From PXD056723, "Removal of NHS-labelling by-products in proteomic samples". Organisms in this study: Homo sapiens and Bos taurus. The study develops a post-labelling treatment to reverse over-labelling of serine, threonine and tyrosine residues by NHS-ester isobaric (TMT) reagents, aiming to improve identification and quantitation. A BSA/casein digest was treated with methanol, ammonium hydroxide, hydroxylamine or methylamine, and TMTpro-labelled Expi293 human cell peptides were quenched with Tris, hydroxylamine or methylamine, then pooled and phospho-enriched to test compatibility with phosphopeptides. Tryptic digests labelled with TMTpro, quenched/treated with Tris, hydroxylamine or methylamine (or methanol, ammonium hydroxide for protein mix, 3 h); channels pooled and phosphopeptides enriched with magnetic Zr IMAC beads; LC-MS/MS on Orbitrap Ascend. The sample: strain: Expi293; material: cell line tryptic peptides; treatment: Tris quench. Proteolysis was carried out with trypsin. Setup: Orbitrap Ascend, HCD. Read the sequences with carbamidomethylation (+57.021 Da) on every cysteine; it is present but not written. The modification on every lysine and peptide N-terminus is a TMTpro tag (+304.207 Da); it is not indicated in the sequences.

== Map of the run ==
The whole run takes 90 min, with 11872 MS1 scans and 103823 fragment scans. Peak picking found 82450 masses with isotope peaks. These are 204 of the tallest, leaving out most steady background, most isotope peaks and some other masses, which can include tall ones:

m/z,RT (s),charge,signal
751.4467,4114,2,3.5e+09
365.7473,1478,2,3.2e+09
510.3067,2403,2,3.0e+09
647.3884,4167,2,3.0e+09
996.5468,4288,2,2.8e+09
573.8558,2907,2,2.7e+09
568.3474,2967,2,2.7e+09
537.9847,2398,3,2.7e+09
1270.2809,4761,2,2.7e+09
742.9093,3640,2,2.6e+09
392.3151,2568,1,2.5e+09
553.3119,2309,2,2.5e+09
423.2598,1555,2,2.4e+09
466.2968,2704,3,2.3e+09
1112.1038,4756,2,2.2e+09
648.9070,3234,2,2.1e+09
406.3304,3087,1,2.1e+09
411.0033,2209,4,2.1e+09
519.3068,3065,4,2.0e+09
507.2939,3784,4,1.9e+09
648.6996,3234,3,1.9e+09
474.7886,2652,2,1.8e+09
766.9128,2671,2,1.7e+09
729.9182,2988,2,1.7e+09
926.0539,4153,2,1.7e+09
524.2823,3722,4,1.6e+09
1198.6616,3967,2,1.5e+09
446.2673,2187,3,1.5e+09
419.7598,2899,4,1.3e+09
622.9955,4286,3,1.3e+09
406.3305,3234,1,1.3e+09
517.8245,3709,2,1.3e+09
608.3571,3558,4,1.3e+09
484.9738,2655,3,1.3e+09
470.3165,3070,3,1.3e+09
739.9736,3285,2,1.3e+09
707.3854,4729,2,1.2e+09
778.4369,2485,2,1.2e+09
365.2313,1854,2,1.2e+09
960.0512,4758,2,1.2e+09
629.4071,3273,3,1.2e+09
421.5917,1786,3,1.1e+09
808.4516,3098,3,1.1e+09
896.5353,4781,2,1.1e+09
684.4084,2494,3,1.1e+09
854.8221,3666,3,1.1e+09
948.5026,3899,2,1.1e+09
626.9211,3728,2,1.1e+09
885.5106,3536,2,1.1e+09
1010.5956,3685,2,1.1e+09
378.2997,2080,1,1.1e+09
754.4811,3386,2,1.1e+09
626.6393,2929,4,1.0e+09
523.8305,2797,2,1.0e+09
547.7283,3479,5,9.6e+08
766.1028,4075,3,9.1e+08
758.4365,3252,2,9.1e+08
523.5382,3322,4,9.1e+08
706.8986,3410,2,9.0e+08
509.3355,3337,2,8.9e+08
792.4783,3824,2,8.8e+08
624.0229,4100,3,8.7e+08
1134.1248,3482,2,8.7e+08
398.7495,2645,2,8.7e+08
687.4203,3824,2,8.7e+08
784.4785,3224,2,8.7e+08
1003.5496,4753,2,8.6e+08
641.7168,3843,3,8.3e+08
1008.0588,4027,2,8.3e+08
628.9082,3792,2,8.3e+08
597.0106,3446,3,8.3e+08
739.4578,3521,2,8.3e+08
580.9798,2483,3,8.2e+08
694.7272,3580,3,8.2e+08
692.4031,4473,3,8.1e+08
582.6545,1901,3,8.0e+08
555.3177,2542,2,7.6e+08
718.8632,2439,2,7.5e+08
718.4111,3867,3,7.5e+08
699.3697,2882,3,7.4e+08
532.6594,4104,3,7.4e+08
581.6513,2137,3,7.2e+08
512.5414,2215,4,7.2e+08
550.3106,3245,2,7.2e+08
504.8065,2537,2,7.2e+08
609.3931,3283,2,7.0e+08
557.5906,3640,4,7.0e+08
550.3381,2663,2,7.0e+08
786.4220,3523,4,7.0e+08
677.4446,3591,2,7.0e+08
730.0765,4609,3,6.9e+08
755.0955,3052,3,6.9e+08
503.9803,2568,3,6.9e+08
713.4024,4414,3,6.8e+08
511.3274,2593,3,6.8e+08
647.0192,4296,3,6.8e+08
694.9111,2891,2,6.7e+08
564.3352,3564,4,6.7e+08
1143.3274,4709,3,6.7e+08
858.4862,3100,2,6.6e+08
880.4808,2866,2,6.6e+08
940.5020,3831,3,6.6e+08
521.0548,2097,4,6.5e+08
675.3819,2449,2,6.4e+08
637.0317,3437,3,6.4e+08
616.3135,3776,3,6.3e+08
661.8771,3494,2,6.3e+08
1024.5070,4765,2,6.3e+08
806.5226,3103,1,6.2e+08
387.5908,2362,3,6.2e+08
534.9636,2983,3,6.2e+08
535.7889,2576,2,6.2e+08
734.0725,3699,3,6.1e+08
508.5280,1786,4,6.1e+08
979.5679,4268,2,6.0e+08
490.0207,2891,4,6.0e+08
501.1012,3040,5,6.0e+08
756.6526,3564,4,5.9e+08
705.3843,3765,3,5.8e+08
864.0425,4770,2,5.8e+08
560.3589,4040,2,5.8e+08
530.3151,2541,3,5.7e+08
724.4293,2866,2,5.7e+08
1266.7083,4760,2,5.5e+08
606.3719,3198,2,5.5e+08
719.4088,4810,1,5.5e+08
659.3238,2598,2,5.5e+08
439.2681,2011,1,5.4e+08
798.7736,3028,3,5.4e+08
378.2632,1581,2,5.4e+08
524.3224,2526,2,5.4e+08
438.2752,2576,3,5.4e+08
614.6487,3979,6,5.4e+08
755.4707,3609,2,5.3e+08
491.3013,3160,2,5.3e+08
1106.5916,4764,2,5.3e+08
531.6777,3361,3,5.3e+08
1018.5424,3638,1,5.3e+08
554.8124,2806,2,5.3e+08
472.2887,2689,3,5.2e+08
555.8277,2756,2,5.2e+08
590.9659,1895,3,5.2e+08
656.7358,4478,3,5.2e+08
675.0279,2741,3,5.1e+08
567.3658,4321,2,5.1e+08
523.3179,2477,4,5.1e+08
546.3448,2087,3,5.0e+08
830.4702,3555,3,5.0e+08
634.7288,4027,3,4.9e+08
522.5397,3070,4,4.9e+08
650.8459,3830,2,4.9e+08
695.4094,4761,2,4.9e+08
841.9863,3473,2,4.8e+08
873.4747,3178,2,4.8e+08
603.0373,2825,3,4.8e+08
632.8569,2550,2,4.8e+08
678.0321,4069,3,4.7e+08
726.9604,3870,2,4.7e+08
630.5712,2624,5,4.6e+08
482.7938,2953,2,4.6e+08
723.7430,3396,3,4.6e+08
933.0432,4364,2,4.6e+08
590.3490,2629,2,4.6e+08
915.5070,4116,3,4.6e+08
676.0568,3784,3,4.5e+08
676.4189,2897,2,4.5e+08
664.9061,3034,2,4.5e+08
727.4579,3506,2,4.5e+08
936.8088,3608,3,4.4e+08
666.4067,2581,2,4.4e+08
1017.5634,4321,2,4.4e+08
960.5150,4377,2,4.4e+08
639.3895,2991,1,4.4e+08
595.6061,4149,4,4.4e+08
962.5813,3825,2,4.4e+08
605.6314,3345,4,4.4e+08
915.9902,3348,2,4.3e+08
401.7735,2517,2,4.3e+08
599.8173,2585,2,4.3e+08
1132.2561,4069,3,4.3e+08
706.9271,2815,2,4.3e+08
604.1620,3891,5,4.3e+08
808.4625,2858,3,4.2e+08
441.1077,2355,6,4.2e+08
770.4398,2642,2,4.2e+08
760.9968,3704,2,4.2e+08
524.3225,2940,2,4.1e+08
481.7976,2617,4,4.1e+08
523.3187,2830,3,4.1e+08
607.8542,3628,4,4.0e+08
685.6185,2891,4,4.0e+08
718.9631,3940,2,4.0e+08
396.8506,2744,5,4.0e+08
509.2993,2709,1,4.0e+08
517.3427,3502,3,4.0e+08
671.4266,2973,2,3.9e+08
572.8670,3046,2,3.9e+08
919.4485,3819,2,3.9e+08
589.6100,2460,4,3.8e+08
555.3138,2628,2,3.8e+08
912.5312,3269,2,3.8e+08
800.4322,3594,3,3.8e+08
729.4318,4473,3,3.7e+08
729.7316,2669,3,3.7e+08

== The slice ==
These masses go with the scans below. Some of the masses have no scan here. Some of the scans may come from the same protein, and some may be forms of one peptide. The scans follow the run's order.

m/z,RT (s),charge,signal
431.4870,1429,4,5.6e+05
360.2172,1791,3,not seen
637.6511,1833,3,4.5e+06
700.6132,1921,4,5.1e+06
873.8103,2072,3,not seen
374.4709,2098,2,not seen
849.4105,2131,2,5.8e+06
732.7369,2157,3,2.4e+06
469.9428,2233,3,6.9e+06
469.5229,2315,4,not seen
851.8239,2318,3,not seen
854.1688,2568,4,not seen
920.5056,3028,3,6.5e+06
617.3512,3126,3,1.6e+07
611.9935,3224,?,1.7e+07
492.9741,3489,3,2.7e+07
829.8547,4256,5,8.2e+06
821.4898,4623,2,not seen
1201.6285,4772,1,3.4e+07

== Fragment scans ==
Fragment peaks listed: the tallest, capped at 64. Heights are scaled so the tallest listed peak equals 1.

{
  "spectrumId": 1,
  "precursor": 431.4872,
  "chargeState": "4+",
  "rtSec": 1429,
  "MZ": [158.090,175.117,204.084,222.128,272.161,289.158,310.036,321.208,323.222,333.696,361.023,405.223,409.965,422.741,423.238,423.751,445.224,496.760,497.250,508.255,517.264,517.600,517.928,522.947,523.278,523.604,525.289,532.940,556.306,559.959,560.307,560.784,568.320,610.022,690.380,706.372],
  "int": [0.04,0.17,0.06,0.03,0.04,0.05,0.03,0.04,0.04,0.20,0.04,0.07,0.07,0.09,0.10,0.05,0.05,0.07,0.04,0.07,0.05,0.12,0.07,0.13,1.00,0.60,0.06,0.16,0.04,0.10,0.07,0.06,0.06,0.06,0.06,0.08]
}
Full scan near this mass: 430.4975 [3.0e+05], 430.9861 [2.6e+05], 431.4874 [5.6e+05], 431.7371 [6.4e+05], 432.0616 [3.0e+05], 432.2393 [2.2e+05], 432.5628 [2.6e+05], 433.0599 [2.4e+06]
Peak identities: no assignments
Possible identities: none found

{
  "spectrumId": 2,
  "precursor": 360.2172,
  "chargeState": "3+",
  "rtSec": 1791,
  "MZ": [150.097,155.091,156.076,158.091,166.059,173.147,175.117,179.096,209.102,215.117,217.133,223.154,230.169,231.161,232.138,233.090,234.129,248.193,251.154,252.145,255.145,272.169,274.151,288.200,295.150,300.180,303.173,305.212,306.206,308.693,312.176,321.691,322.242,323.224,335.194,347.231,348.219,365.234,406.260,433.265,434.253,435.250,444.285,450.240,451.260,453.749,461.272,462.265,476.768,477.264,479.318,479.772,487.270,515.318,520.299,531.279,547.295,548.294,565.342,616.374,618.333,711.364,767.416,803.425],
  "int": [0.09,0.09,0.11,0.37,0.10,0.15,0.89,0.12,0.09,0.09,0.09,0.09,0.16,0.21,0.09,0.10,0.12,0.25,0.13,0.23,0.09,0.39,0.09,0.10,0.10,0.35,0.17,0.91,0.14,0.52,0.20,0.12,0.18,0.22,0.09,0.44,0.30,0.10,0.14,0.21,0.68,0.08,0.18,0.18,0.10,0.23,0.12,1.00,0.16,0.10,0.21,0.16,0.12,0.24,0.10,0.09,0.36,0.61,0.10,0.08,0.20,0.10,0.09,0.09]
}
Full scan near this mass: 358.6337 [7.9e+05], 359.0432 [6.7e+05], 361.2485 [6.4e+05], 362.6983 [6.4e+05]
Peak identities: 175.117 = y1, 232.138 = y2, 303.173 = y3, 450.240 = y4, 547.295 = y5, 274.151 = y5++, 618.333 = y6, 231.161 = b1++, 158.091 = y1-NH3, 215.117 = y2-NH3, 515.318 = b2-NH3, 305.212 = whole tag
Possible identities:
1) RAPFAGR - 0.99
Protein: Exosome complex component MTR3 (EXOSC6, Q5RKV6)

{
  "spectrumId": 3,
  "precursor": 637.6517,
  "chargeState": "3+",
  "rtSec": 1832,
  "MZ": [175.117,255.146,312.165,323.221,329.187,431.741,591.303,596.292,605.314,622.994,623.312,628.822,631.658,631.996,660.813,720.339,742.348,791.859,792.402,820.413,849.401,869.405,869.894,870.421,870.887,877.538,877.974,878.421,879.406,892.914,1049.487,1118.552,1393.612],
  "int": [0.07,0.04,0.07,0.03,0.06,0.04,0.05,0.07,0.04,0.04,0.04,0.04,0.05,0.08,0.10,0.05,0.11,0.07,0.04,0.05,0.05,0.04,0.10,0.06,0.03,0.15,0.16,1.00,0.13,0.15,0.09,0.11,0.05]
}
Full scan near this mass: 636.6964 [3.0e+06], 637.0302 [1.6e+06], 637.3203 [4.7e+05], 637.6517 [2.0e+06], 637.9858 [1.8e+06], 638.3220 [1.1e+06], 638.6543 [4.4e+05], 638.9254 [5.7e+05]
Peak identities: 175.117 = y1, 329.187 = y3, 849.401 = y7, 1049.487 = y9, 1393.612 = y13, 431.741 = b6++, 596.292 = b9++, 660.813 = b10++, 742.348 = b11++, 255.146 = y2-NH3, 312.165 = y3-NH3, 631.658 = parent-H2O+++, 631.996 = parent-H2O+++ iso1
Possible identities:
1) GRGTGEAEEEYVGPR - 0.99
Protein: Bystin (BYSL, Q13895)

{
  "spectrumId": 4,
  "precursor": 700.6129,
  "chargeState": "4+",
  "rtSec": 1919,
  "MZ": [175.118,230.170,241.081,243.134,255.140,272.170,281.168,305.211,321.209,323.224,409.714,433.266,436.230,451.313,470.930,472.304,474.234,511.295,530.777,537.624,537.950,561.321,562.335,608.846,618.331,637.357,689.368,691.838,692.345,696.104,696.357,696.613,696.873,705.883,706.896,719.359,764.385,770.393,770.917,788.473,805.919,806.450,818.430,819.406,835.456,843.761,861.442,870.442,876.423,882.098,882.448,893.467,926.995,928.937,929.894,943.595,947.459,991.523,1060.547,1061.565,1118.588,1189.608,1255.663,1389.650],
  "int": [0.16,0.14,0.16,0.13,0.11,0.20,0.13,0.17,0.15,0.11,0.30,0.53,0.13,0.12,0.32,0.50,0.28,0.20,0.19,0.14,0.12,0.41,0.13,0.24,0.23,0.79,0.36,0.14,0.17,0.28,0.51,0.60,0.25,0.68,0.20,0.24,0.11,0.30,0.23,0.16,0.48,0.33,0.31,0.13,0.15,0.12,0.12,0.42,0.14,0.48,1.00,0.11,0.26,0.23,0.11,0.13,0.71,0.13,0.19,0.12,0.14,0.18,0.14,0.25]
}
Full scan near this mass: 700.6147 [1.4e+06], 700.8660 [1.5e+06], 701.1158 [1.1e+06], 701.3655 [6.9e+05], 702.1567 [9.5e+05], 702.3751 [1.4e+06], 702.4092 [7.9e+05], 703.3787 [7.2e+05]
Peak identities: 175.118 = y1, 272.170 = y2, 511.295 = y5, 943.595 = y6, 472.304 = y6++, 608.846 = y9++, 637.357 = y10++, 705.883 = y11++, 470.930 = y11+++, 805.919 = y13++, 537.624 = y13+++, 870.442 = y14++, 926.995 = y15++, 618.331 = y15+++, 991.523 = y16++, 433.266 = b1, 561.321 = b2, 818.430 = b4, 947.459 = b5, 1060.547 = b6, 1189.608 = b7, 1389.650 = b9, 928.937 = b14++, 255.140 = y2-NH3, 696.873 = y11-H2O++, 861.442 = y14-H2O++, 1255.663 = b18-H2O++, 696.104 = parent-H2O++++, 696.357 = parent-NH3++++, 243.134 = int(EL), 305.211 = whole tag, 696.613 = parent-NH3++++ iso1
Possible identities:
1) QQQEELEAEHGTGDKPAAPR - 0.99
Protein: Bystin (BYSL, Q13895)

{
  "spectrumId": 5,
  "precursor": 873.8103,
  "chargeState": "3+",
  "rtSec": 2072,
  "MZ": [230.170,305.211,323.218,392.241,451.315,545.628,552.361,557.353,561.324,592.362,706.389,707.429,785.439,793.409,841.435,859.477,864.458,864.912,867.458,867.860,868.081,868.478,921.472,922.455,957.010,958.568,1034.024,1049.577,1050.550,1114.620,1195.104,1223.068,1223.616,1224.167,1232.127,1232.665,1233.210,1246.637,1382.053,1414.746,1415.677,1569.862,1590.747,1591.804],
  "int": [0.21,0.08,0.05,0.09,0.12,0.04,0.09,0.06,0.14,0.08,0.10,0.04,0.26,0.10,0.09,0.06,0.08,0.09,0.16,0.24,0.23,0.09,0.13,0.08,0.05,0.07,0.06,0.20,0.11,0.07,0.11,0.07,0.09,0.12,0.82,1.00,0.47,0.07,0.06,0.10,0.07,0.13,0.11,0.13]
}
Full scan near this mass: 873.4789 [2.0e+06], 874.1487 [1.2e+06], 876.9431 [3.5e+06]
Peak identities: 451.315 = y1, 552.361 = y2, 557.353 = y4++, 1569.862 = y8, 785.439 = y8++, 957.010 = y11++, 392.241 = b1, 592.362 = b3, 706.389 = b4, 921.472 = b6, 1034.024 = b13++, 867.458 = parent-H2O+++, 305.211 = whole tag
Possible identities:
1) SSLNSQQPTEEKETK selected as M+1 - 0.90
Protein: E3 ubiquitin-protein ligase MYCBP2 (MYCBP2, O75592)

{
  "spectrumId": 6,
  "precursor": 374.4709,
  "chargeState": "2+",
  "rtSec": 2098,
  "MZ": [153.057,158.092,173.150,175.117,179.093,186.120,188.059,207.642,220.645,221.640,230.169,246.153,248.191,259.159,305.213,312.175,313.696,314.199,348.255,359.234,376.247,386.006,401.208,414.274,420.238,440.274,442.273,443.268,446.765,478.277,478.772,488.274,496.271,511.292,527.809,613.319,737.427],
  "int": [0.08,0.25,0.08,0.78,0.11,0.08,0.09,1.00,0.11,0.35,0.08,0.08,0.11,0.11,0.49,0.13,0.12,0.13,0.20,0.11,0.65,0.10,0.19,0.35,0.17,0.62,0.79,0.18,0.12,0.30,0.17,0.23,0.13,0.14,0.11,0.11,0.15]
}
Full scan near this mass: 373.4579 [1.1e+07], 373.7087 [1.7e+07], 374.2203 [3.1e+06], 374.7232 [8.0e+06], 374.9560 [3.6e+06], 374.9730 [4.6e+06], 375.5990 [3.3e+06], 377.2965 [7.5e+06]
Peak identities: no assignments
Possible identities: unassigned

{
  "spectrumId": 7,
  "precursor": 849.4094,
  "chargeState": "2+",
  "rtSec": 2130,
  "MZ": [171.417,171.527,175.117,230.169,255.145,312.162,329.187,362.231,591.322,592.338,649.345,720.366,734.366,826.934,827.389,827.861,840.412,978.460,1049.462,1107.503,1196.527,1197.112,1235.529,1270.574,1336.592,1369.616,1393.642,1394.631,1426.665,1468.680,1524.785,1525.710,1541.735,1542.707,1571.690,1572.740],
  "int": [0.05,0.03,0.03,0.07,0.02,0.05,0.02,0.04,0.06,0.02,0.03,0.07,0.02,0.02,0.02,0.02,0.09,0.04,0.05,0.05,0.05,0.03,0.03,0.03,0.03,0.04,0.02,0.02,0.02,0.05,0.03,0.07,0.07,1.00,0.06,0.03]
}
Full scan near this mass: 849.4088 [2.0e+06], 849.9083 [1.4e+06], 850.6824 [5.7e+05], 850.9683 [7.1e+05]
Peak identities: 175.117 = y1, 329.187 = y3, 591.322 = y5, 720.366 = y6, 1049.462 = y9, 1235.529 = y11, 1336.592 = y12, 362.231 = b1, 649.345 = b4, 978.460 = b7, 1107.503 = b8, 1270.574 = b9, 1369.616 = b10, 1426.665 = b11, 255.145 = y2-NH3, 312.162 = y3-NH3, 840.412 = parent-H2O++
Possible identities:
1) GTGEAEEEYVGPR - 0.99
Protein: Bystin (BYSL, Q13895)

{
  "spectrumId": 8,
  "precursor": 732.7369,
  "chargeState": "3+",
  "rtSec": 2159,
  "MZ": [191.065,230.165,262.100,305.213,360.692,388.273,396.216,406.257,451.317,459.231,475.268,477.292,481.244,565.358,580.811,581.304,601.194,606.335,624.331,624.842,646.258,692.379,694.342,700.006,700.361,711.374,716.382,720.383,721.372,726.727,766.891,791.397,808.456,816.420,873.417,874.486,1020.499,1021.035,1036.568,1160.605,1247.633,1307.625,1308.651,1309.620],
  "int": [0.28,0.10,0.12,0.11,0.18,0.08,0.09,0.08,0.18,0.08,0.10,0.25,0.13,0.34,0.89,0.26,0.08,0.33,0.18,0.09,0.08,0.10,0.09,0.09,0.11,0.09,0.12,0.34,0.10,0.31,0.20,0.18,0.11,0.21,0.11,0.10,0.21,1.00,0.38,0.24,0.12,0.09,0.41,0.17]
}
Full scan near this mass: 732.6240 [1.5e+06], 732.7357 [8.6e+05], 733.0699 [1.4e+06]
Peak identities: 451.317 = y1, 565.358 = y2, 1036.568 = y7, 1160.605 = b8, 580.811 = b8++, 1247.633 = b9, 624.331 = b9++, 716.382 = b11++, 766.891 = b12++, 816.420 = b13++, 874.486 = b5-NH3, 726.727 = parent-H2O+++, 305.213 = whole tag
Possible identities:
1) LRESTPGDSPSTVNK - 0.90
Protein: Ubiquitin-associated protein 2 (UBAP2, Q5T6F2)

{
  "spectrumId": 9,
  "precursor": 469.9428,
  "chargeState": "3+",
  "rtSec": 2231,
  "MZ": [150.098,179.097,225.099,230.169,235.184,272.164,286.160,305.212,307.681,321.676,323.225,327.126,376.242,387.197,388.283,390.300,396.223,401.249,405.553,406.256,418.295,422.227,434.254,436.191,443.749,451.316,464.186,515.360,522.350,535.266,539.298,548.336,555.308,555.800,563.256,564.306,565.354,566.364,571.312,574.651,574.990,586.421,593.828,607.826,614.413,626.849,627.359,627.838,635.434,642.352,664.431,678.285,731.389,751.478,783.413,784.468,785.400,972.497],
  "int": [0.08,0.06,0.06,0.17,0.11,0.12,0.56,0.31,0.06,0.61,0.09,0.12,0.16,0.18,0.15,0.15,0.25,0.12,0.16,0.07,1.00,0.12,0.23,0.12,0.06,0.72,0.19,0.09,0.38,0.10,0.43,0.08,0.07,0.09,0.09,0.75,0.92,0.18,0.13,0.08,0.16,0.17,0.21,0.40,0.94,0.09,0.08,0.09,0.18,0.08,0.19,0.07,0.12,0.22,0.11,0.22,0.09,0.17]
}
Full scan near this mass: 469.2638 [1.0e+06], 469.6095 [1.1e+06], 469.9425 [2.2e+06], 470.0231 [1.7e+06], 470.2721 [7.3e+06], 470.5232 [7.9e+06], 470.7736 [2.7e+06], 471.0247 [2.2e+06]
Peak identities: 451.316 = y1, 522.350 = y2, 635.434 = y3, 434.254 = b1, 571.312 = b2, 286.160 = b2++, 642.352 = b3, 321.676 = b3++, 387.197 = b4++, 406.256 = a1, 305.212 = whole tag
Possible identities:
1) EHAMLAK - 0.99
Protein: Eukaryotic peptide chain release factor GTP-binding subunit ERF3A (GSPT1, P15170) (or a close relative)

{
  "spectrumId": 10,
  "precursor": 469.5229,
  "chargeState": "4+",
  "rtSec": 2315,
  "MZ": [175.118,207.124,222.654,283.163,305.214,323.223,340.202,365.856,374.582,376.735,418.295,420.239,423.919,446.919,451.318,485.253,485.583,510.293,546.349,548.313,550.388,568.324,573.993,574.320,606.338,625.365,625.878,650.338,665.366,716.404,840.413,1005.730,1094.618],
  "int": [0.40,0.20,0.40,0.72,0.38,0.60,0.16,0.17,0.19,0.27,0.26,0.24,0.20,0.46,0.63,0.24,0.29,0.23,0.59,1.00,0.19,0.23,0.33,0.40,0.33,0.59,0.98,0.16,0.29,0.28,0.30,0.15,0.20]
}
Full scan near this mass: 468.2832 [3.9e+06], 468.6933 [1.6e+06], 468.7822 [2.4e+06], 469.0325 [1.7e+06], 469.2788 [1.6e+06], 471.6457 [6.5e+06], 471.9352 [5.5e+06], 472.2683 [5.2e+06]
Peak identities: 175.118 = y1, 222.654 = y3++, 548.313 = y9++, 665.366 = y11++, 418.295 = b1, 546.349 = b2, 716.404 = b10++, 305.214 = whole tag
Possible identities:
1) LQPHPQLSPEIRR - 0.65
Protein: Bystin (BYSL, Q13895), if the peptide is right

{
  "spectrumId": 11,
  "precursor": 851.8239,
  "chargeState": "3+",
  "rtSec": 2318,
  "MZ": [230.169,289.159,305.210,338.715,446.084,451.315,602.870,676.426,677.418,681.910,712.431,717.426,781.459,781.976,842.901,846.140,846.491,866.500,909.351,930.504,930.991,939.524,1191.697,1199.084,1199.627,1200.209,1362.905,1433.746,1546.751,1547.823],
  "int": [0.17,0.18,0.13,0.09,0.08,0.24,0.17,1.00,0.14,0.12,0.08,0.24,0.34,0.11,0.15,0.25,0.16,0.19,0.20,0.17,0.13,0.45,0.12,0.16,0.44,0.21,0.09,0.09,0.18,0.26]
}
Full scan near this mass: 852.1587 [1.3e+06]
Peak identities: 451.315 = y1, 676.426 = y3, 338.715 = y3++, 602.870 = b5++, 681.910 = b7++, 717.426 = b8++, 781.459 = b9++, 939.524 = b12++, 846.140 = parent-NH3+++, 305.210 = whole tag
Possible identities:
1) EKPQISAAQSTQPQK - 0.90
Protein: Ubiquitin-associated protein 2 (UBAP2, Q5T6F2)

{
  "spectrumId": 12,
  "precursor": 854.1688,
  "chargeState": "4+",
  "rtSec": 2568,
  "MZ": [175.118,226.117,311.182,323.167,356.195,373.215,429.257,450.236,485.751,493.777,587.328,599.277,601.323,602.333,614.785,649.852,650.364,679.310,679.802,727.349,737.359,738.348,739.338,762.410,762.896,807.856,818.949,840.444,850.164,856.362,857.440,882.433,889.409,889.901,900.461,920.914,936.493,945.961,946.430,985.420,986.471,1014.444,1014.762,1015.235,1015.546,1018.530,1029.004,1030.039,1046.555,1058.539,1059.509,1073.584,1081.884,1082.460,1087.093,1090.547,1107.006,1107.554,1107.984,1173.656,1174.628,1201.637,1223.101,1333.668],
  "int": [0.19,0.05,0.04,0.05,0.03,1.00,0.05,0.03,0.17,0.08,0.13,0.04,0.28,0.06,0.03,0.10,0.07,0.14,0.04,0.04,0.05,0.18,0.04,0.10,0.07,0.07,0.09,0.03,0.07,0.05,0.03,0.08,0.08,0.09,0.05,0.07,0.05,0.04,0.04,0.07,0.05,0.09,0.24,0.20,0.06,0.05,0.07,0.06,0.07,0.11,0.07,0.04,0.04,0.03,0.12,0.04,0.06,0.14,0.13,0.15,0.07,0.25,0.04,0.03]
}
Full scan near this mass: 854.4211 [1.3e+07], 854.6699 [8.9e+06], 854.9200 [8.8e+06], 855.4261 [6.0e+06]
Peak identities: 175.118 = y1, 373.215 = y3, 450.236 = y8++, 485.751 = y9++, 614.785 = y11++, 679.310 = y12++, 807.856 = y15++, 889.409 = y16++, 1107.006 = y20++, 738.348 = y20+++, 429.257 = b5++, 493.777 = b6++, 1073.584 = b7, 1201.637 = b8, 601.323 = b8++, 649.852 = b9++, 762.410 = b11++, 818.949 = b12++, 900.461 = b13++, 356.195 = y3-NH3, 882.433 = y8-NH3, 226.117 = int(QP), 311.182 = int(RGP), 323.167 = int(QPP)
Possible identities:
1) IRGPEESQPPQLYAADEEEAPGTRDPTR - 0.90
Protein: Exosome complex component MTR3 (EXOSC6, Q5RKV6)

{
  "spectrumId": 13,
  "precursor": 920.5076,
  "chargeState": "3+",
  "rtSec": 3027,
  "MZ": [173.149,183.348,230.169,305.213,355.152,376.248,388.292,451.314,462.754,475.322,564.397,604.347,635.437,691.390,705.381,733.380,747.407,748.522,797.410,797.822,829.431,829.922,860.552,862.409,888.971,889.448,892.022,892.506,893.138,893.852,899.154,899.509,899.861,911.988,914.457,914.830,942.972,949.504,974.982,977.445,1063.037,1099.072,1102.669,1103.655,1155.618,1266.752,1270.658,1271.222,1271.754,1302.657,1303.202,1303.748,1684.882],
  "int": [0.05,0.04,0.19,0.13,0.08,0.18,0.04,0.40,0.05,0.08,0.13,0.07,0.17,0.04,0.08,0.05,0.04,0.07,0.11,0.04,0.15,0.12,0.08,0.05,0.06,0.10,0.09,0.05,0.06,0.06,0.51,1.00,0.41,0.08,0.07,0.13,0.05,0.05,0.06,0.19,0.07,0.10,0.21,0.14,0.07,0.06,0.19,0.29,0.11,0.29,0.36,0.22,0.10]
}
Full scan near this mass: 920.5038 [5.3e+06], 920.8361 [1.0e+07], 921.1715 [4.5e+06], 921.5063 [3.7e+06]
Peak identities: 451.314 = y1, 564.397 = y2, 635.437 = y3, 748.522 = y4, 1102.669 = y7, 892.022 = y10++, 376.248 = b1, 475.322 = b2, 604.347 = b3, 705.381 = b7++, 829.431 = b9++, 1063.037 = b13++, 914.830 = parent-NH3+++, 305.213 = whole tag
Possible identities:
1) AVEEEDKM[+15.9949]TPEQLAIK - 0.99
Protein: 26S proteasome non-ATPase regulatory subunit 14 (PSMD14, O00487)

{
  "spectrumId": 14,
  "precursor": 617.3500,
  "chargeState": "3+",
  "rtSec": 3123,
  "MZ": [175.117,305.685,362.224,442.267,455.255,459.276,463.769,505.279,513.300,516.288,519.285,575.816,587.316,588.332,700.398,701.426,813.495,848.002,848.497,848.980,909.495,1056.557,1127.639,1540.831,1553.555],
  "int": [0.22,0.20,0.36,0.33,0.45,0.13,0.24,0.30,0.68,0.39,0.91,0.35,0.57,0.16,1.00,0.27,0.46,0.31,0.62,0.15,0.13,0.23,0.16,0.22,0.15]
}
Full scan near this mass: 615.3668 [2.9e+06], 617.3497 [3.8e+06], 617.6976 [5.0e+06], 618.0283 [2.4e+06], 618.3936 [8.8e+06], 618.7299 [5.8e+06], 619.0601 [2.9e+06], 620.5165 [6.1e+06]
Peak identities: 175.117 = y1, 459.276 = y4, 516.288 = y5, 587.316 = y6, 700.398 = y7, 813.495 = y8, 1056.557 = y10, 1127.639 = y11, 442.267 = b1, 513.300 = b2, 305.685 = b3++, 362.224 = b4++, 909.495 = b6, 455.255 = b6++, 519.285 = b7++, 575.816 = b8++
Possible identities:
1) HAPLADQILAGNAVR - 0.99
Protein: Bystin (BYSL, Q13895)

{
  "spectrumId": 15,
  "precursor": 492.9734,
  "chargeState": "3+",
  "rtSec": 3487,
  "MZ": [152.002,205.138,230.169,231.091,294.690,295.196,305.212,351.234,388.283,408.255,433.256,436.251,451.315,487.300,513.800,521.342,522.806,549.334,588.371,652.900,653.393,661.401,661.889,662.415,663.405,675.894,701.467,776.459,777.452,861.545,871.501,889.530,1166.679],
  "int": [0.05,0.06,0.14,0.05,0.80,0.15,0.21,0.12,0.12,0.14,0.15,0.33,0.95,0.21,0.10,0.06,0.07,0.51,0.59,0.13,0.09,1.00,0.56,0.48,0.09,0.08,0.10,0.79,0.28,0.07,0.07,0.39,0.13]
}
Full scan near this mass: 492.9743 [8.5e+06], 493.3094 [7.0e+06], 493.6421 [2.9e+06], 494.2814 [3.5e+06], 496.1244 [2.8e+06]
Peak identities: 451.315 = y1, 588.371 = y2, 294.690 = y2++, 701.467 = y3, 351.234 = y3++, 408.255 = y4++, 521.342 = y6++, 436.251 = b1, 549.334 = b2, 662.415 = b3, 776.459 = b4, 889.530 = b5, 513.800 = b6++, 861.545 = a5, 487.300 = parent-NH3+++, 305.212 = whole tag
Possible identities:
1) MLLNLHK - 0.99
Protein: 26S proteasome non-ATPase regulatory subunit 14 (PSMD14, O00487)

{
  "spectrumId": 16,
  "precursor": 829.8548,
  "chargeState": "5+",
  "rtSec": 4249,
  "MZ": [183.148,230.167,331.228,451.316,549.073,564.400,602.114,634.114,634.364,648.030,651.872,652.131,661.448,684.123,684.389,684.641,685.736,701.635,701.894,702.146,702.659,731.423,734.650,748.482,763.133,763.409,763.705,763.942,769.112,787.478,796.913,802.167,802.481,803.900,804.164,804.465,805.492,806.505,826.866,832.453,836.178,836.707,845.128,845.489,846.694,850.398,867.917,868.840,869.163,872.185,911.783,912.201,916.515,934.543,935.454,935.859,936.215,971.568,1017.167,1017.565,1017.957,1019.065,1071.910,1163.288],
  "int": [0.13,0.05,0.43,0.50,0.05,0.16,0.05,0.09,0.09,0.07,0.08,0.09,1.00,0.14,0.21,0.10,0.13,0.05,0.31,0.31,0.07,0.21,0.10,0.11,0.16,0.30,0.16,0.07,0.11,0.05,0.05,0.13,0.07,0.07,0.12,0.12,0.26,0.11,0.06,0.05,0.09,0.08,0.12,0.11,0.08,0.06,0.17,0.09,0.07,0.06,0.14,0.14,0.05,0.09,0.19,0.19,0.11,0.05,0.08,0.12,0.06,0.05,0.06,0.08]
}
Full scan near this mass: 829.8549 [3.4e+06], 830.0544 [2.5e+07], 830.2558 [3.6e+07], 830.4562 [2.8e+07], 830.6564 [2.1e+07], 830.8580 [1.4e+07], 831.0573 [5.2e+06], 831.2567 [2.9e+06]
Peak identities: no assignments
Possible identities: unassigned

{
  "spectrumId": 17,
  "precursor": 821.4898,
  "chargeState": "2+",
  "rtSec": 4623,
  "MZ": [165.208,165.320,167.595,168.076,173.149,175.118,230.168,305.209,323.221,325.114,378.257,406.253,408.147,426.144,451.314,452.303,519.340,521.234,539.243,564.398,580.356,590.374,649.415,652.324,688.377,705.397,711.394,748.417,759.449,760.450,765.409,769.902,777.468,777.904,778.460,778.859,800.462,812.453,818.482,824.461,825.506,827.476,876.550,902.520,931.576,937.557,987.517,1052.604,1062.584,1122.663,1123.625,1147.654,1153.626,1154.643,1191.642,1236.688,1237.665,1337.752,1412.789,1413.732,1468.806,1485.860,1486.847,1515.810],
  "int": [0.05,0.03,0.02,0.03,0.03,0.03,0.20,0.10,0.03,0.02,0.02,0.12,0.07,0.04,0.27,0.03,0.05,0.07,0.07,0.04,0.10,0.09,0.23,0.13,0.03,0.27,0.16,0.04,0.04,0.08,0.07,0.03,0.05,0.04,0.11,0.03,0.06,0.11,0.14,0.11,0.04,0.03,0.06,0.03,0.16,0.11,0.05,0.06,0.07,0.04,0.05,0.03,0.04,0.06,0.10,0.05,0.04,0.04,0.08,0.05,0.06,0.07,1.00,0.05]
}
Peak identities: 451.314 = y1, 580.356 = y2, 711.394 = y3, 937.557 = y5, 1123.625 = y7, 1236.688 = y8, 406.253 = b1, 519.340 = b2, 590.374 = b3, 705.397 = b4, 818.482 = b5, 931.576 = b6, 1191.642 = b8, 800.462 = b5-H2O, 378.257 = a1, 305.209 = whole tag
Possible identities:
1) TLADIIMEK - 0.90
Protein: Bystin (BYSL, Q13895)

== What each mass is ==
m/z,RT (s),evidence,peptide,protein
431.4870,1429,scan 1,not assigned,-
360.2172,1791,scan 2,RAPFAGR,EXOSC6
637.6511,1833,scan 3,GRGTGEAEEEYVGPR,BYSL
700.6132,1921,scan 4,QQQEELEAEHGTGDKPAAPR,BYSL
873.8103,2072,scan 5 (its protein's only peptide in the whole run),SSLNSQQPTEEKETK selected as M+1,MYCBP2 (rests on one peptide)
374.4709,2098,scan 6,not assigned,-
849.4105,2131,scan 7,GTGEAEEEYVGPR,BYSL
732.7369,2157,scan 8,LRESTPGDSPSTVNK,UBAP2
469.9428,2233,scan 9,EHAMLAK,GSPT1 (or a close relative)
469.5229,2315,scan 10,LQPHPQLSPEIRR (uncertain),"BYSL, if the peptide is right"
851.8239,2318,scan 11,EKPQISAAQSTQPQK,UBAP2
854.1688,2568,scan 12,IRGPEESQPPQLYAADEEEAPGTRDPTR,EXOSC6
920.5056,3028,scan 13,AVEEEDKM[+15.9949]TPEQLAIK,PSMD14
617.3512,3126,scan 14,HAPLADQILAGNAVR,BYSL
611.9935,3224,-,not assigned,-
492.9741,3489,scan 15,MLLNLHK,PSMD14
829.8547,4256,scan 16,not assigned,-
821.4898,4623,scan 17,TLADIIMEK,BYSL
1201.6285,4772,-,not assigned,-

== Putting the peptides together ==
- Scans 2 and 12: 2 peptides of Exosome complex component MTR3 (EXOSC6, Q5RKV6). These scans cover residues 8-35 and 102-108 of its 272 residues.
- Scans 3, 4, 7, 14 and 17: 5 peptides of Bystin (BYSL, Q13895). These scans cover residues 16-30, 39-53, 64-83 and 146-154 of its 437 residues. Scan 10 may belong here too.
- Scans 8 and 11: 2 peptides of Ubiquitin-associated protein 2 (UBAP2, Q5T6F2). These scans cover residues 15-29 and 465-479 of its 1119 residues.
- Scans 13 and 15: 2 peptides of 26S proteasome non-ATPase regulatory subunit 14 (PSMD14, O00487). These scans cover residues 216-222 and 258-273 of its 310 residues.